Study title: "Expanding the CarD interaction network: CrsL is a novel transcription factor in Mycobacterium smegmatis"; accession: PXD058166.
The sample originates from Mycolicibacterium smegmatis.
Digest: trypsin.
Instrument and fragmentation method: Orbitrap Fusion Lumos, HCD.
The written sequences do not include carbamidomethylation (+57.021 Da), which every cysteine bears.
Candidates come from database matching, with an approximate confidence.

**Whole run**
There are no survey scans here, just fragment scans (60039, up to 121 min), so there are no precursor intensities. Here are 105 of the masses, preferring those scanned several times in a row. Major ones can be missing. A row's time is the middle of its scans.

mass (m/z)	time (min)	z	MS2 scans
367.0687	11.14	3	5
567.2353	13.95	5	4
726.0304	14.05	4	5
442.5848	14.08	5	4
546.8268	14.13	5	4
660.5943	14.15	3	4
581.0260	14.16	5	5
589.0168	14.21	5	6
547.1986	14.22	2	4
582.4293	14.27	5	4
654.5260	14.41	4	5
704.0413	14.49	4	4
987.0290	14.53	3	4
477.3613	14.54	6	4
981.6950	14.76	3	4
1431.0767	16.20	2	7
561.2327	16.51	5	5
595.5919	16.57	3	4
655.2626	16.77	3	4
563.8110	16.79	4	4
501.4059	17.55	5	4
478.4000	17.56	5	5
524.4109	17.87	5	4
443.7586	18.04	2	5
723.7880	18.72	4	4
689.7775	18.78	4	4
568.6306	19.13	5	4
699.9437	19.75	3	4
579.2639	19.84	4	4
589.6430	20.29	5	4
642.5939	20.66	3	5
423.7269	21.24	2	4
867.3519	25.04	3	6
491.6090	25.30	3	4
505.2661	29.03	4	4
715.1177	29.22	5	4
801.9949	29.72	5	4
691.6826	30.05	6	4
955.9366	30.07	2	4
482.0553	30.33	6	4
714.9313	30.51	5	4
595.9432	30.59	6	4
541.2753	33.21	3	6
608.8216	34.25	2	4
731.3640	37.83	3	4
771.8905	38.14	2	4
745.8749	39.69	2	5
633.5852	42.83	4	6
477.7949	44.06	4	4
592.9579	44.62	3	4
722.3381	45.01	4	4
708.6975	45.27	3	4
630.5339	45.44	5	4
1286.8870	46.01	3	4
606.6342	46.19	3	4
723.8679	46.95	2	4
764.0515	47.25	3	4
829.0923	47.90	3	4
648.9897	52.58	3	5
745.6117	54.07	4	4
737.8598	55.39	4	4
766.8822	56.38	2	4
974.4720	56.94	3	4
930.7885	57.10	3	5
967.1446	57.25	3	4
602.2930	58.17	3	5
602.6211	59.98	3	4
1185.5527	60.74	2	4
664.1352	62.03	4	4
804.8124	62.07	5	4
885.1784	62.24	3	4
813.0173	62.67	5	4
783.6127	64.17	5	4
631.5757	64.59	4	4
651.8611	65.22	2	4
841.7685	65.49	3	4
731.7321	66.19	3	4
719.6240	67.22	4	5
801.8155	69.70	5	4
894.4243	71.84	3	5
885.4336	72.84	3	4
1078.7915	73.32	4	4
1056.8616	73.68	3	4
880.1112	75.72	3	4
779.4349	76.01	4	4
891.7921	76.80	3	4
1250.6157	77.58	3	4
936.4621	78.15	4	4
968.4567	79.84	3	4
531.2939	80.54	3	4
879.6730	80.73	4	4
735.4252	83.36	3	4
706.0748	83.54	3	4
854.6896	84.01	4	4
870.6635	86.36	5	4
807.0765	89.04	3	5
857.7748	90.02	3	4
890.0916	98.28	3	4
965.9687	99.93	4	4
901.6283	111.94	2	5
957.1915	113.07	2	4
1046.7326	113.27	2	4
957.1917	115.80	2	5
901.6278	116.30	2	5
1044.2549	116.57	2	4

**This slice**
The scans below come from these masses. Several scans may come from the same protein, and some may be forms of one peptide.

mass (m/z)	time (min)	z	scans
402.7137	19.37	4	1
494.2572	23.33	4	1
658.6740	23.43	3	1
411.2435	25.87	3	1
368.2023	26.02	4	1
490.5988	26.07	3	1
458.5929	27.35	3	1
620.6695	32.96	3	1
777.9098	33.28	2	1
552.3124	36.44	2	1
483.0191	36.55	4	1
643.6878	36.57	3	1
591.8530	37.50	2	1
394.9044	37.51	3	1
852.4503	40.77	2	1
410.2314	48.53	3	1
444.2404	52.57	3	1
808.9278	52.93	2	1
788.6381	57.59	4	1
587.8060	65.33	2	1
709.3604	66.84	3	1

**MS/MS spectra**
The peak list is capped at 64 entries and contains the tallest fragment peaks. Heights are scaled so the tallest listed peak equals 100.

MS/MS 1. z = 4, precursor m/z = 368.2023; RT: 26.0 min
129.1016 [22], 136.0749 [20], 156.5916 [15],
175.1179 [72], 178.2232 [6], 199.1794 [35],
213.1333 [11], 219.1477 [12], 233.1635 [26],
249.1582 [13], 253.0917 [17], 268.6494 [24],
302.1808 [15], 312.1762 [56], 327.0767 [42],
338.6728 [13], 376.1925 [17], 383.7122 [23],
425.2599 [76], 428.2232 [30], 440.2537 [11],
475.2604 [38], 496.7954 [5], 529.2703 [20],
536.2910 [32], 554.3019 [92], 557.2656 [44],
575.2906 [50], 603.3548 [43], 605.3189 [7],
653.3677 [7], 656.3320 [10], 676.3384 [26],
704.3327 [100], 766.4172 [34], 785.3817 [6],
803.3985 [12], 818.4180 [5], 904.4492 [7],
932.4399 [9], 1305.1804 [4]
Putative peptide: LFVRGDEVELHR
ID confidence: secure
Source protein: Galactofuranosyltransferase GlfT1 (glfT1, A0R5Z2)
Fragment annotation:
156.5916,y2^2
175.1179,y1
213.1333,y3^2
233.1635,a2
268.6494,y4-H2O^2
312.1762,y2
425.2599,y3
428.2232,internal VRGD
536.2910,y4-H2O
554.3019,y4
605.3189,y10^2
653.3677,y5

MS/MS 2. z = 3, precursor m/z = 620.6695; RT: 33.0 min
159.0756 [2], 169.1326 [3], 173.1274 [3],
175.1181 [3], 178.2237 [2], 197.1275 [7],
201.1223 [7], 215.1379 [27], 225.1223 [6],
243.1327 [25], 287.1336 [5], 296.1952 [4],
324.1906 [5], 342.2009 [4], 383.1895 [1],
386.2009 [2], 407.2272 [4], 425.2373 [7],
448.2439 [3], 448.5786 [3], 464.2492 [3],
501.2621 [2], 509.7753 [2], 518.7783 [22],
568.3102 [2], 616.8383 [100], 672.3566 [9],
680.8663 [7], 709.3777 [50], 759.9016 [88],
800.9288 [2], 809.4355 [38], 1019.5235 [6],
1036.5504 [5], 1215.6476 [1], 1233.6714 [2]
Putative peptide: ELVTGQPVPSTYLGSRR
ID confidence: secure
Source protein: Galactofuranosyltransferase GlfT1 (glfT1, A0R5Z2)
Fragment annotation:
159.0756,internal TG
169.1326,internal PV-CO
173.1274,internal VT-CO
175.1181,y1
197.1275,internal PV
201.1223,internal VT
215.1379,a2
225.1223,b2-H2O
243.1327,b2
287.1336,internal TGQ
324.1906,b3-H2O
342.2009,b3
386.2009,internal VTGQ
425.2373,b4-H2O
509.7753,y9-H2O^2
518.7783,y9^2
568.3102,y10^2
616.8383,y11^2
672.3566,y12-NH3^2
680.8663,y12^2
709.3777,y13^2
759.9016,y14^2
800.9288,y15-NH3^2
809.4355,y15^2
1019.5235,y9-NH3
1036.5504,y9
1215.6476,y11-NH3

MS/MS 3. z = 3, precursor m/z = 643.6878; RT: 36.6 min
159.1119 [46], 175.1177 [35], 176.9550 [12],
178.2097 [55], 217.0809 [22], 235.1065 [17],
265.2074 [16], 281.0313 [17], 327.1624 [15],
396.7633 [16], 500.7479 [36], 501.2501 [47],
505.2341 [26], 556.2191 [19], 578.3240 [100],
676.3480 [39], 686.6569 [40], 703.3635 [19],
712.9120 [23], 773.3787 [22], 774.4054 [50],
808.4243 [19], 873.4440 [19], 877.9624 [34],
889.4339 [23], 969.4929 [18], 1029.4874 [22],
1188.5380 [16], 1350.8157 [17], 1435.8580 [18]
Putative peptide: RRELLATSLDAVVSQDR
ID confidence: probable
Source protein: Galactofuranosyltransferase GlfT1 (glfT1, A0R5Z2)
Fragment annotation:
175.1177,y1
505.2341,y4
578.3240,b10^2
703.3635,y6
712.9120,b13^2
774.4054,y7
877.9624,b16^2
889.4339,y8

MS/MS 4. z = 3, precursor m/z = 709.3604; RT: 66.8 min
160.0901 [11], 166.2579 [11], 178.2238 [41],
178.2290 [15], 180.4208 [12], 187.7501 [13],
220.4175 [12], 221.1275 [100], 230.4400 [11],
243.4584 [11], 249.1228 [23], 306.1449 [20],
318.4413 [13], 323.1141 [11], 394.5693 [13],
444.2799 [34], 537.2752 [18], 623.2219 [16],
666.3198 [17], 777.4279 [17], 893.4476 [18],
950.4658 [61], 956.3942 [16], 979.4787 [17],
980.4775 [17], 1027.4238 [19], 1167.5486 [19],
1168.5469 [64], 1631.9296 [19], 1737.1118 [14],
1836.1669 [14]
Putative peptide: FFNGNPVLSTVGGGIEAFSGR
ID confidence: probable
Source protein: Primosomal protein (MSMEI_1644, I7G4K7)
Fragment annotation:
160.0901,y3^2
537.2752,y5
666.3198,y6
893.4476,y9
950.4658,y10
Apparently also in the isolation window: TFGMDSWFPSLK, 2+, precursor 708.34. Ions: b2 249.1228, b3 306.1449, y4 444.2799, y6 777.4279, y10 1167.5486

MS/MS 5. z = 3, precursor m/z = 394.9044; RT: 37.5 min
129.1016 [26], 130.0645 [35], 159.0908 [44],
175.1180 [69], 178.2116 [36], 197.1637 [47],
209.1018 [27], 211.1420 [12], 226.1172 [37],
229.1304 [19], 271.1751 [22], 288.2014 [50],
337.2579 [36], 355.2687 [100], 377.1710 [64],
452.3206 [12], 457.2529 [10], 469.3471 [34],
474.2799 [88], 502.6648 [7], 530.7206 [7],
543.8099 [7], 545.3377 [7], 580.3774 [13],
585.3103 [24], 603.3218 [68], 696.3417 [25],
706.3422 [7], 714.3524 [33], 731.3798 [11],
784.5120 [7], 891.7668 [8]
Putative peptide: KLLPQEWLR
ID confidence: secure
Source protein: Galactofuranosyltransferase GlfT1 (glfT1, A0R5Z2)
Fragment annotation:
159.0908,imm W
175.1180,y1
211.1420,internal LP
226.1172,internal PQ
229.1304,y3-NH3^2
271.1751,y2-NH3
288.2014,y2
337.2579,b3-H2O
355.2687,b3
452.3206,b4
457.2529,y3-NH3
474.2799,y3
580.3774,b5
585.3103,y4-H2O
603.3218,y4
714.3524,y5-NH3
731.3798,y5

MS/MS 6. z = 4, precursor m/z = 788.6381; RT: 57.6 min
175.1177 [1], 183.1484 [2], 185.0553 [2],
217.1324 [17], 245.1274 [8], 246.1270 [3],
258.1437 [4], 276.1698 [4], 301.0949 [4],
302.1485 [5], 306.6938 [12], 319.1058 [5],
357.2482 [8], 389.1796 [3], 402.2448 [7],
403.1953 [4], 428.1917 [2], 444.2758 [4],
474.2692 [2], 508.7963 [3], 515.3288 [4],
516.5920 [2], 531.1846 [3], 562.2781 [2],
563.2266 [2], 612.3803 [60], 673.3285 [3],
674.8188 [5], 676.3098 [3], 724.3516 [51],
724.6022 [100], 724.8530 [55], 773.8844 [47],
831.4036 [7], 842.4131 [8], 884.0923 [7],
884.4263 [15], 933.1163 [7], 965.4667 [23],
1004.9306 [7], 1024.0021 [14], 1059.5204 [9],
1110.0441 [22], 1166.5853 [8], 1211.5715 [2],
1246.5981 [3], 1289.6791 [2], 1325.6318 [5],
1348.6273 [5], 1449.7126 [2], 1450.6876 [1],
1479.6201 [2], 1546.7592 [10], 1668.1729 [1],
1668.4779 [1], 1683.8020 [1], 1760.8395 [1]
Putative peptide: SGLPFGTCLTASYLHPCGTDEFKPILGGR
ID confidence: secure
Source protein: Galactofuranosyltransferase GlfT1 (glfT1, A0R5Z2)
Fragment annotation:
175.1177,y1
217.1324,internal PF-CO
245.1274,internal PF
258.1437,b3
276.1698,internal FK
301.0949,internal GTC-H2O
302.1485,internal PFG
306.6938,y6^2
319.1058,internal GTC
402.2448,y4
403.1953,internal PFGT
444.2758,y8^2
508.7963,y9^2
515.3288,y5
531.1846,internal PCGTD
563.2266,internal PFGTC
612.3803,y6
676.3098,internal PFGTCL
724.3516,y26^4
724.6022,y26^4 M+1
724.8530,y26^4 M+2
773.8844,y14^2
831.4036,y22^3
842.4131,y15^2
884.0923,y24^3
884.4263,y24^3 M+1
933.1163,y25^3
965.4667,y26^3
1024.0021,y18^2
1059.5204,y19^2
1110.0441,y20^2
1166.5853,y21^2
1246.5981,y22^2
1289.6791,y12
1325.6318,y24^2
1449.7126,y13
1450.6876,b14-H2O
1546.7592,y14

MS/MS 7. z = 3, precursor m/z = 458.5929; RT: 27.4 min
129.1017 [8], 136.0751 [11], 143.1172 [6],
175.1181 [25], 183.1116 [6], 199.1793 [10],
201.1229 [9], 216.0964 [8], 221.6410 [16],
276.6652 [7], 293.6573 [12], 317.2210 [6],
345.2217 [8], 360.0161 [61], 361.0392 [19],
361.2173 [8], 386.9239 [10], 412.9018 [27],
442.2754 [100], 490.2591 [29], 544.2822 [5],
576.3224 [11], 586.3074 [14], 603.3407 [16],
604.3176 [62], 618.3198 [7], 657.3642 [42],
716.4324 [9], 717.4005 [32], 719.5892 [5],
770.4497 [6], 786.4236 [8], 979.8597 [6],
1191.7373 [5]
Putative peptide: NRGYLLSQPGLR
ID confidence: probable
Source protein: Galactofuranosyltransferase GlfT1 (glfT1, A0R5Z2)
Fragment annotation:
136.0751,imm Y
175.1181,y1
183.1116,internal LS-H2O
201.1229,internal LS
216.0964,internal SQ
221.6410,y4^2
293.6573,b5-H2O^2
345.2217,y3
442.2754,y4
576.3224,a5
586.3074,b5-H2O
604.3176,b5
657.3642,y6
717.4005,b6
770.4497,y7
786.4236,b7-H2O

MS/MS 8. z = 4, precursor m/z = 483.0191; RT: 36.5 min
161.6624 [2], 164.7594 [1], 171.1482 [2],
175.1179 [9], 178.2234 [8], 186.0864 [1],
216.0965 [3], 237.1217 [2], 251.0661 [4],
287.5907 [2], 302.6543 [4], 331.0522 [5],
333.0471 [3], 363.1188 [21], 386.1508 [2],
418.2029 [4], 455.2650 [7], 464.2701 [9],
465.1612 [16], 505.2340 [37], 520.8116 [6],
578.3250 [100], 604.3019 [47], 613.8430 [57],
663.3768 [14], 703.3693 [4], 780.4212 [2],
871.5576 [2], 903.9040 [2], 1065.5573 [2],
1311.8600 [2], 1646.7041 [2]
The same neutral mass as scan 3, in a different charge state and at about the same time. The peaks in common include that scan's b10^2, y1, y4 and y6.
Putative peptide: RRELLATSLDAVVSQDR
ID confidence: secure
Source protein: Galactofuranosyltransferase GlfT1 (glfT1, A0R5Z2)
Fragment annotation:
175.1179,y1
216.0965,internal SQ
302.6543,y5^2
418.2029,y3
455.2650,b8-H2O^2
464.2701,b8^2
505.2340,y4
520.8116,b9^2
578.3250,b10^2
604.3019,y5
613.8430,b11^2
663.3768,b12^2
703.3693,y6

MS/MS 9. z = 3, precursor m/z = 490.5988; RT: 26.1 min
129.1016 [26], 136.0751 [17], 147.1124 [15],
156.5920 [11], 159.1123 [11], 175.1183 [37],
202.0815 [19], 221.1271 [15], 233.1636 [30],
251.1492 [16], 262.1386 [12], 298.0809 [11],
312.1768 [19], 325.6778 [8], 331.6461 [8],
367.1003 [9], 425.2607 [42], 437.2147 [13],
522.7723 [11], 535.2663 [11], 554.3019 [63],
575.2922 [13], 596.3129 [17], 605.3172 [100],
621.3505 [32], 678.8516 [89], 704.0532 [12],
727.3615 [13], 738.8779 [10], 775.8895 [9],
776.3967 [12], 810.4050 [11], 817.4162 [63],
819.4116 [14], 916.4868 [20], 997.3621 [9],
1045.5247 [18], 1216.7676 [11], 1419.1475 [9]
The same neutral mass as scan 1, in a different charge state and at about the same time. Shared peaks include that scan's y1, y2, y2^2, y3, y4 and y10^2.
Putative peptide: LFVRGDEVELHR
ID confidence: secure
Source protein: Galactofuranosyltransferase GlfT1 (glfT1, A0R5Z2)
Fragment annotation:
156.5920,y2^2
175.1183,y1
233.1636,a2
251.1492,internal LH
312.1768,y2
425.2607,y3
554.3019,y4
596.3129,y10-H2O^2
605.3172,y10^2
678.8516,y11^2
817.4162,b7
916.4868,b8
1045.5247,b9

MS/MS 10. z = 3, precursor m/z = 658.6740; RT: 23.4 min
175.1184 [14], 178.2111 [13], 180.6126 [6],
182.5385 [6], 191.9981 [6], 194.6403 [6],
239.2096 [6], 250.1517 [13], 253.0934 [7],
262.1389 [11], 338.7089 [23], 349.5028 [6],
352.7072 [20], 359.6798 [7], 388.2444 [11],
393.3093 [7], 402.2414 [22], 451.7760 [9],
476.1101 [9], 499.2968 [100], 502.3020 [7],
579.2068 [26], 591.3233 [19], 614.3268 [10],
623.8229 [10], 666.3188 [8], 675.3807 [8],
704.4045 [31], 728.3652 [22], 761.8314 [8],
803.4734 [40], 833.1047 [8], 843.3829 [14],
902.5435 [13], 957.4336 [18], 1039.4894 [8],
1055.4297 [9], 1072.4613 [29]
Putative peptide: KPDHLIVVDNDNDPQVR
ID confidence: secure
Source protein: Galactofuranosyltransferase GlfT1 (glfT1, A0R5Z2)
Fragment annotation:
175.1184,y1
250.1517,y4^2
253.0934,internal DH
352.7072,b6^2
402.2414,y3
451.7760,b8^2
499.2968,y4
591.3233,b5
614.3268,y5
623.8229,b11^2
675.3807,internal PDHLIV
704.4045,b6
728.3652,y6
803.4734,b7
902.5435,b8
957.4336,y8
1055.4297,y9-NH3
1072.4613,y9

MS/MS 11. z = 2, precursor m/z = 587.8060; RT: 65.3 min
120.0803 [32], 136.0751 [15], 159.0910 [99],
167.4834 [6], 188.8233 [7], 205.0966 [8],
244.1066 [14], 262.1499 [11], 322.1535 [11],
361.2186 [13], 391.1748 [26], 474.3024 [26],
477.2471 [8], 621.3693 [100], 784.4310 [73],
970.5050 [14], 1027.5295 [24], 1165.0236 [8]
Putative peptide: FGWYFLVSR
ID confidence: secure
Source protein: Galactofuranosyltransferase GlfT1 (glfT1, A0R5Z2)
Fragment annotation:
120.0803,imm F
136.0751,imm Y
159.0910,imm W
205.0966,b2
244.1066,internal GW
262.1499,y2
361.2186,y3
391.1748,b3
474.3024,y4
477.2471,y7-NH3^2
621.3693,y5
784.4310,y6
970.5050,y7
1027.5295,y8

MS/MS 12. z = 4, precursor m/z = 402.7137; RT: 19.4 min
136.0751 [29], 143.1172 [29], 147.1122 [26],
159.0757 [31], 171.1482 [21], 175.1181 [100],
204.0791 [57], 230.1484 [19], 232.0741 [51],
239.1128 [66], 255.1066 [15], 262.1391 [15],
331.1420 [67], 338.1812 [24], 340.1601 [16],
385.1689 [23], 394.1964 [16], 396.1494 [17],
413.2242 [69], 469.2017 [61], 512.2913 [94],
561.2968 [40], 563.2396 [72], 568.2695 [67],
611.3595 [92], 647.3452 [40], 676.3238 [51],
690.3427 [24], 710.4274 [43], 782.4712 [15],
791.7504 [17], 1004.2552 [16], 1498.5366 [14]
Putative peptide: THTEVVCAVVVTHR
ID confidence: secure
Source protein: Galactofuranosyltransferase GlfT1 (glfT1, A0R5Z2)
Fragment annotation:
175.1181,y1
204.0791,internal CA-CO
232.0741,internal CA
239.1128,b2
331.1420,internal VCA
338.1812,internal VTH
340.1601,b3
413.2242,y3
469.2017,b4
512.2913,y4
568.2695,b5
611.3595,y5
710.4274,y6

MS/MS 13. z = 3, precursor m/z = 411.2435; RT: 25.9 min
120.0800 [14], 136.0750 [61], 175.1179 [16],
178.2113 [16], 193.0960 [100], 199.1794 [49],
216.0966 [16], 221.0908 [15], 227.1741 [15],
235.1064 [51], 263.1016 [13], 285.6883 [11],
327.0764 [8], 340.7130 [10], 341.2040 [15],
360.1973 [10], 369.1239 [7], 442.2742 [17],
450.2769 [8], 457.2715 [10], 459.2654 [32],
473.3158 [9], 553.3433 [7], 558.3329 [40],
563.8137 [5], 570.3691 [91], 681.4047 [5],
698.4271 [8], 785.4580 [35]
Putative peptide: GYLLSQPGLRK
ID confidence: secure
Source protein: Galactofuranosyltransferase GlfT1 (glfT1, A0R5Z2)
Fragment annotation:
136.0750,imm Y
193.0960,a2
199.1794,internal LL-CO
216.0966,internal SQ
221.0908,b2
227.1741,internal LL
285.6883,y5^2
341.2040,y6-NH3^2
473.3158,y4
553.3433,y5-NH3
570.3691,y5
681.4047,y6-NH3
698.4271,y6
785.4580,y7

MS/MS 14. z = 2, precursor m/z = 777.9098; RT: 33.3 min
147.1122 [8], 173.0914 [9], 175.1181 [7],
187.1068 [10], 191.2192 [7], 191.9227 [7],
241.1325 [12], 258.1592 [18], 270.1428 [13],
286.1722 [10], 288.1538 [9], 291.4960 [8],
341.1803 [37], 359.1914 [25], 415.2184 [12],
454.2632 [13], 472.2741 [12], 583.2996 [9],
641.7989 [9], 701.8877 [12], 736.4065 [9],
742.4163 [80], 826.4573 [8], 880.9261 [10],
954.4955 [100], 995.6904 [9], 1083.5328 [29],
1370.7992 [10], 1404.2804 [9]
Putative peptide: SVTAIEPDPQTLQR
ID confidence: secure
Source protein: SAM-dependent methyltransferase (MSMEI_4591, I7G5V2)
Fragment annotation:
173.0914,internal TA
175.1181,y1
187.1068,b2
270.1428,b3-H2O
286.1722,internal TAI
288.1538,b3
341.1803,b4-H2O
359.1914,b4
415.2184,internal TAIE
454.2632,b5-H2O
472.2741,b5
583.2996,b6-H2O
742.4163,y6
954.4955,y8
1083.5328,y9

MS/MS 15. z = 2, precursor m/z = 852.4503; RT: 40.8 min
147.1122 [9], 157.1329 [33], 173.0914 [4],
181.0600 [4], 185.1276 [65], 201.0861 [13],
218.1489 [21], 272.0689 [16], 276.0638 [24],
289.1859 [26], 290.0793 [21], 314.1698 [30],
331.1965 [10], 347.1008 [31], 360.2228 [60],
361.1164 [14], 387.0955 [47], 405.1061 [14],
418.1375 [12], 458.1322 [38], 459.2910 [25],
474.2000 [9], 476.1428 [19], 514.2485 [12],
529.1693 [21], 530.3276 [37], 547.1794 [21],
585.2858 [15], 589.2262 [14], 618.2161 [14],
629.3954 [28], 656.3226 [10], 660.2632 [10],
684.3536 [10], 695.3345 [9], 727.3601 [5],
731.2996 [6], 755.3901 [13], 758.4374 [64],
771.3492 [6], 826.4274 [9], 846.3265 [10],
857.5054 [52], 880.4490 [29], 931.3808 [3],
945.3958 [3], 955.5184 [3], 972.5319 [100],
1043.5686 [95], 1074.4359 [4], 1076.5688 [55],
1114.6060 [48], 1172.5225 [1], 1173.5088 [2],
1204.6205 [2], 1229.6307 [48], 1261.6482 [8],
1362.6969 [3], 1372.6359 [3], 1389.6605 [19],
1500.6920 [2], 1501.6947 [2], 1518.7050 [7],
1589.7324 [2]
Putative peptide: ELVTGQPVPSTYLGSR
ID confidence: probable
Source protein: Galactofuranosyltransferase GlfT1 (glfT1, A0R5Z2)
Fragment annotation:
880.4490,y8
1076.5688,y10
1204.6205,y11
1261.6482,y12
1362.6969,y13

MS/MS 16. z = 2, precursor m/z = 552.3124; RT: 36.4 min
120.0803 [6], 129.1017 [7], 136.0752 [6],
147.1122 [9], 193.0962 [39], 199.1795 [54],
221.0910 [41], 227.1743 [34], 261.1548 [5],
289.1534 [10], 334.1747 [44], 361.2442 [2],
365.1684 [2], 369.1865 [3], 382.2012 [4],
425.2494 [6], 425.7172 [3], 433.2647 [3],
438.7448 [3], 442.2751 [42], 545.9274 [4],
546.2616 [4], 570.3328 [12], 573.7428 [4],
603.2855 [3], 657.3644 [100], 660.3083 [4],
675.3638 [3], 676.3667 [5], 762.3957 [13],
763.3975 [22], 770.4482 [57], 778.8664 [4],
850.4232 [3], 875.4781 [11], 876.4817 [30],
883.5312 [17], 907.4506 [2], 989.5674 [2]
Compared with scan 13, this peptide measures about 128.10 Da lighter. Shared peaks include that scan's b2. Moved by the same mass: that scan's y5 to 442.2751 (y4 here), y6 to 570.3328 (y5 here), y7 to 657.3644 (y6 here).
Putative peptide: GYLLSQPGLR
ID confidence: secure
Source protein: Galactofuranosyltransferase GlfT1 (glfT1, A0R5Z2)
Fragment annotation:
136.0752,imm Y
193.0962,a2
199.1795,internal LL-CO
221.0910,b2
227.1743,internal LL
334.1747,b3
425.2494,y4-NH3
433.2647,y8-H2O^2
442.2751,y4
570.3328,y5
657.3644,y6
770.4482,y7
883.5312,y8

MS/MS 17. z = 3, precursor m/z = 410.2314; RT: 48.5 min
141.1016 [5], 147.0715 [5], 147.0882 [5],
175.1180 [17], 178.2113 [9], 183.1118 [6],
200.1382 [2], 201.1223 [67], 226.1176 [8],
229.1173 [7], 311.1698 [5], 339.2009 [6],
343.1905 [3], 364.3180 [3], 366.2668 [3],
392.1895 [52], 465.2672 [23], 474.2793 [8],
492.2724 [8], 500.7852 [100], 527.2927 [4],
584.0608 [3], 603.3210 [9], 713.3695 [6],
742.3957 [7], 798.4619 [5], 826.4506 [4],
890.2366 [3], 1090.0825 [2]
Putative peptide: DLAGLREWIR
ID confidence: probable
Source protein: Galactofuranosyltransferase GlfT1 (glfT1, A0R5Z2)
Fragment annotation:
175.1180,y1
201.1223,a2
229.1173,b2
465.2672,y7^2
474.2793,y3
492.2724,y8-NH3^2
500.7852,y8^2
603.3210,y4
742.3957,y5-NH3

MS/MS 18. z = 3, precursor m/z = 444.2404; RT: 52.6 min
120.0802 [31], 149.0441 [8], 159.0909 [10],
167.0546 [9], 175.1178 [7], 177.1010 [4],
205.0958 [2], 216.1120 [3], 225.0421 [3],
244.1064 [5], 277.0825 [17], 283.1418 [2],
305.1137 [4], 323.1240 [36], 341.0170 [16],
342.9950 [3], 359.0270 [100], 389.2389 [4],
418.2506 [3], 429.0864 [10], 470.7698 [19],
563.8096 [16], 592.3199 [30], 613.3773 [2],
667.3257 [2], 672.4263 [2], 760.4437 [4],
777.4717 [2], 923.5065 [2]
Compared with scan 11, this peptide measures about 156.10 Da heavier. The peaks in common include that scan's b2. Shifted by that mass: scan 11's y2 to 418.2506 (y3 here), y5 to 777.4717 (y6 here).
Putative peptide: FGWYFLVSRR
ID confidence: secure
Source protein: Galactofuranosyltransferase GlfT1 (glfT1, A0R5Z2)
Fragment annotation:
120.0802,imm F
159.0909,imm W
175.1178,y1
177.1010,a2
205.0958,b2
389.2389,y6^2
418.2506,y3
470.7698,y7^2
563.8096,y8^2
592.3199,y9^2
613.3773,y5-NH3
760.4437,y6-NH3
777.4717,y6
923.5065,y7-NH3

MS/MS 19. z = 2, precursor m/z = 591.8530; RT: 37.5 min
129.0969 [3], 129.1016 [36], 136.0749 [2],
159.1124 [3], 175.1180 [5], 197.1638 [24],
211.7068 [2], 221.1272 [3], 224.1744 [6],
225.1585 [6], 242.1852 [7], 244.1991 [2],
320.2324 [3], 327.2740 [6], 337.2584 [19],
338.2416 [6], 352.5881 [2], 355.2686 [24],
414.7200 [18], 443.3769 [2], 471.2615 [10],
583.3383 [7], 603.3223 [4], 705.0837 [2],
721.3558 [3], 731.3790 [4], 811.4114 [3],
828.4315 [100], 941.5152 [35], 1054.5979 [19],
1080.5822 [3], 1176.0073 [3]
Same neutral mass as scan 5, at another charge and at about the same time. Shared peaks include scan 5's b3, y1, y4 and y5.
Putative peptide: KLLPQEWLR
ID confidence: secure
Source protein: Galactofuranosyltransferase GlfT1 (glfT1, A0R5Z2)
Fragment annotation:
175.1180,y1
224.1744,b2-H2O
225.1585,b2-NH3
242.1852,b2
327.2740,a3
337.2584,b3-H2O
338.2416,b3-NH3
355.2686,b3
414.7200,y6^2
471.2615,y7^2
583.3383,p-NH3^2
603.3223,y4
731.3790,y5
811.4114,y6-NH3
828.4315,y6
941.5152,y7
1054.5979,y8

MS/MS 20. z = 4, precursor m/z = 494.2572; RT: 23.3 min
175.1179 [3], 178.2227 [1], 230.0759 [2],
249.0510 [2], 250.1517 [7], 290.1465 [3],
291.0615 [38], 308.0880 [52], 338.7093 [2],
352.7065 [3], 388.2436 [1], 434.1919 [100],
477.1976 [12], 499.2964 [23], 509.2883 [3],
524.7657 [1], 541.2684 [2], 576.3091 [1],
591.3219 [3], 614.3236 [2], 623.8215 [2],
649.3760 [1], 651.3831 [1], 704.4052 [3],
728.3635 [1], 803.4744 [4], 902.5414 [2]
Same neutral mass as scan 10, in a different charge state and at about the same time. Shared peaks include that scan's b7, b8, b11^2, y1, y4, y4^2, y5 and y6.
Putative peptide: KPDHLIVVDNDNDPQVR
ID confidence: secure
Source protein: Galactofuranosyltransferase GlfT1 (glfT1, A0R5Z2)
Fragment annotation:
175.1179,y1
250.1517,y4^2
352.7065,b6^2
499.2964,y4
509.2883,b9^2
591.3219,b5
614.3236,y5
623.8215,b11^2
704.4052,b6
728.3635,y6
803.4744,b7
902.5414,b8

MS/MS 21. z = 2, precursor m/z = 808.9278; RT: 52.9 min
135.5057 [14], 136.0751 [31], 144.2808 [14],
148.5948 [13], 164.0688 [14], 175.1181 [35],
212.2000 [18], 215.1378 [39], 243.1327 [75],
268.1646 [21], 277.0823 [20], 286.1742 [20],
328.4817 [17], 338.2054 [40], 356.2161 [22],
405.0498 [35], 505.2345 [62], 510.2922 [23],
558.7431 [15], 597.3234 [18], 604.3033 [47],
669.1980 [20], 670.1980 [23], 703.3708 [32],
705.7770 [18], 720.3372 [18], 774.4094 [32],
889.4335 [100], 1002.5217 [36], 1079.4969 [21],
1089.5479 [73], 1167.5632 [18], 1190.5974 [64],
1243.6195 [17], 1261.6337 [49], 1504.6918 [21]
Against scan 3, this peptide measures about 312.20 Da lighter. The peaks in common include that scan's y1, y4, y6, y7 and y8.
Putative peptide: ELLATSLDAVVSQDR
ID confidence: secure
Source protein: Galactofuranosyltransferase GlfT1 (glfT1, A0R5Z2)
Fragment annotation:
175.1181,y1
215.1378,a2
243.1327,b2
268.1646,internal LAT-H2O
286.1742,internal LAT
338.2054,b3-H2O
356.2161,b3
505.2345,y4
510.2922,b5-H2O
597.3234,b6-H2O
604.3033,y5
703.3708,y6
774.4094,y7
889.4335,y8
1002.5217,y9
1089.5479,y10
1190.5974,y11
1243.6195,y12-H2O
1261.6337,y12

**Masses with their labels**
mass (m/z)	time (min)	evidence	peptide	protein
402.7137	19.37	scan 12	THTEVVCAVVVTHR	glfT1
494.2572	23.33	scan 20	KPDHLIVVDNDNDPQVR	glfT1
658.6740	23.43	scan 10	KPDHLIVVDNDNDPQVR	glfT1
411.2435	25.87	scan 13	GYLLSQPGLRK	glfT1
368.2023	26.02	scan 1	LFVRGDEVELHR	glfT1
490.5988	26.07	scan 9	LFVRGDEVELHR	glfT1
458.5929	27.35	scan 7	NRGYLLSQPGLR	glfT1
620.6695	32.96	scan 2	ELVTGQPVPSTYLGSRR	glfT1
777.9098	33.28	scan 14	SVTAIEPDPQTLQR	SAM-dependent methyltransferase (I7G5V2)
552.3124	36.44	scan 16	GYLLSQPGLR	glfT1
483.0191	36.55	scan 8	RRELLATSLDAVVSQDR	glfT1
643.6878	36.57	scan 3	RRELLATSLDAVVSQDR	glfT1
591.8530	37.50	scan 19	KLLPQEWLR	glfT1
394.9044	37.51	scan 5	KLLPQEWLR	glfT1
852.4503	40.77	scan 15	ELVTGQPVPSTYLGSR	glfT1
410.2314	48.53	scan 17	DLAGLREWIR	glfT1
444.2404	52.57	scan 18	FGWYFLVSRR	glfT1
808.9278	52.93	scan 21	ELLATSLDAVVSQDR	glfT1
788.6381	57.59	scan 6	SGLPFGTCLTASYLHPCGTDEFKPILGGR	glfT1
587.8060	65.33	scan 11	FGWYFLVSR	glfT1
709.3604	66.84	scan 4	FFNGNPVLSTVGGGIEAFSGR	Primosomal protein (I7G4K7)

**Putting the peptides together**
- Scans 1, 2, 3, 5, 6, 7, 8, 9, 10, 11, 12, 13, 15, 16, 17, 18, 19, 20 and 21: 15 peptides of Galactofuranosyltransferase GlfT1 (glfT1, A0R5Z2). These scans cover residues 2-66, 188-199, 204-232 and 250-290 of its 302 residues.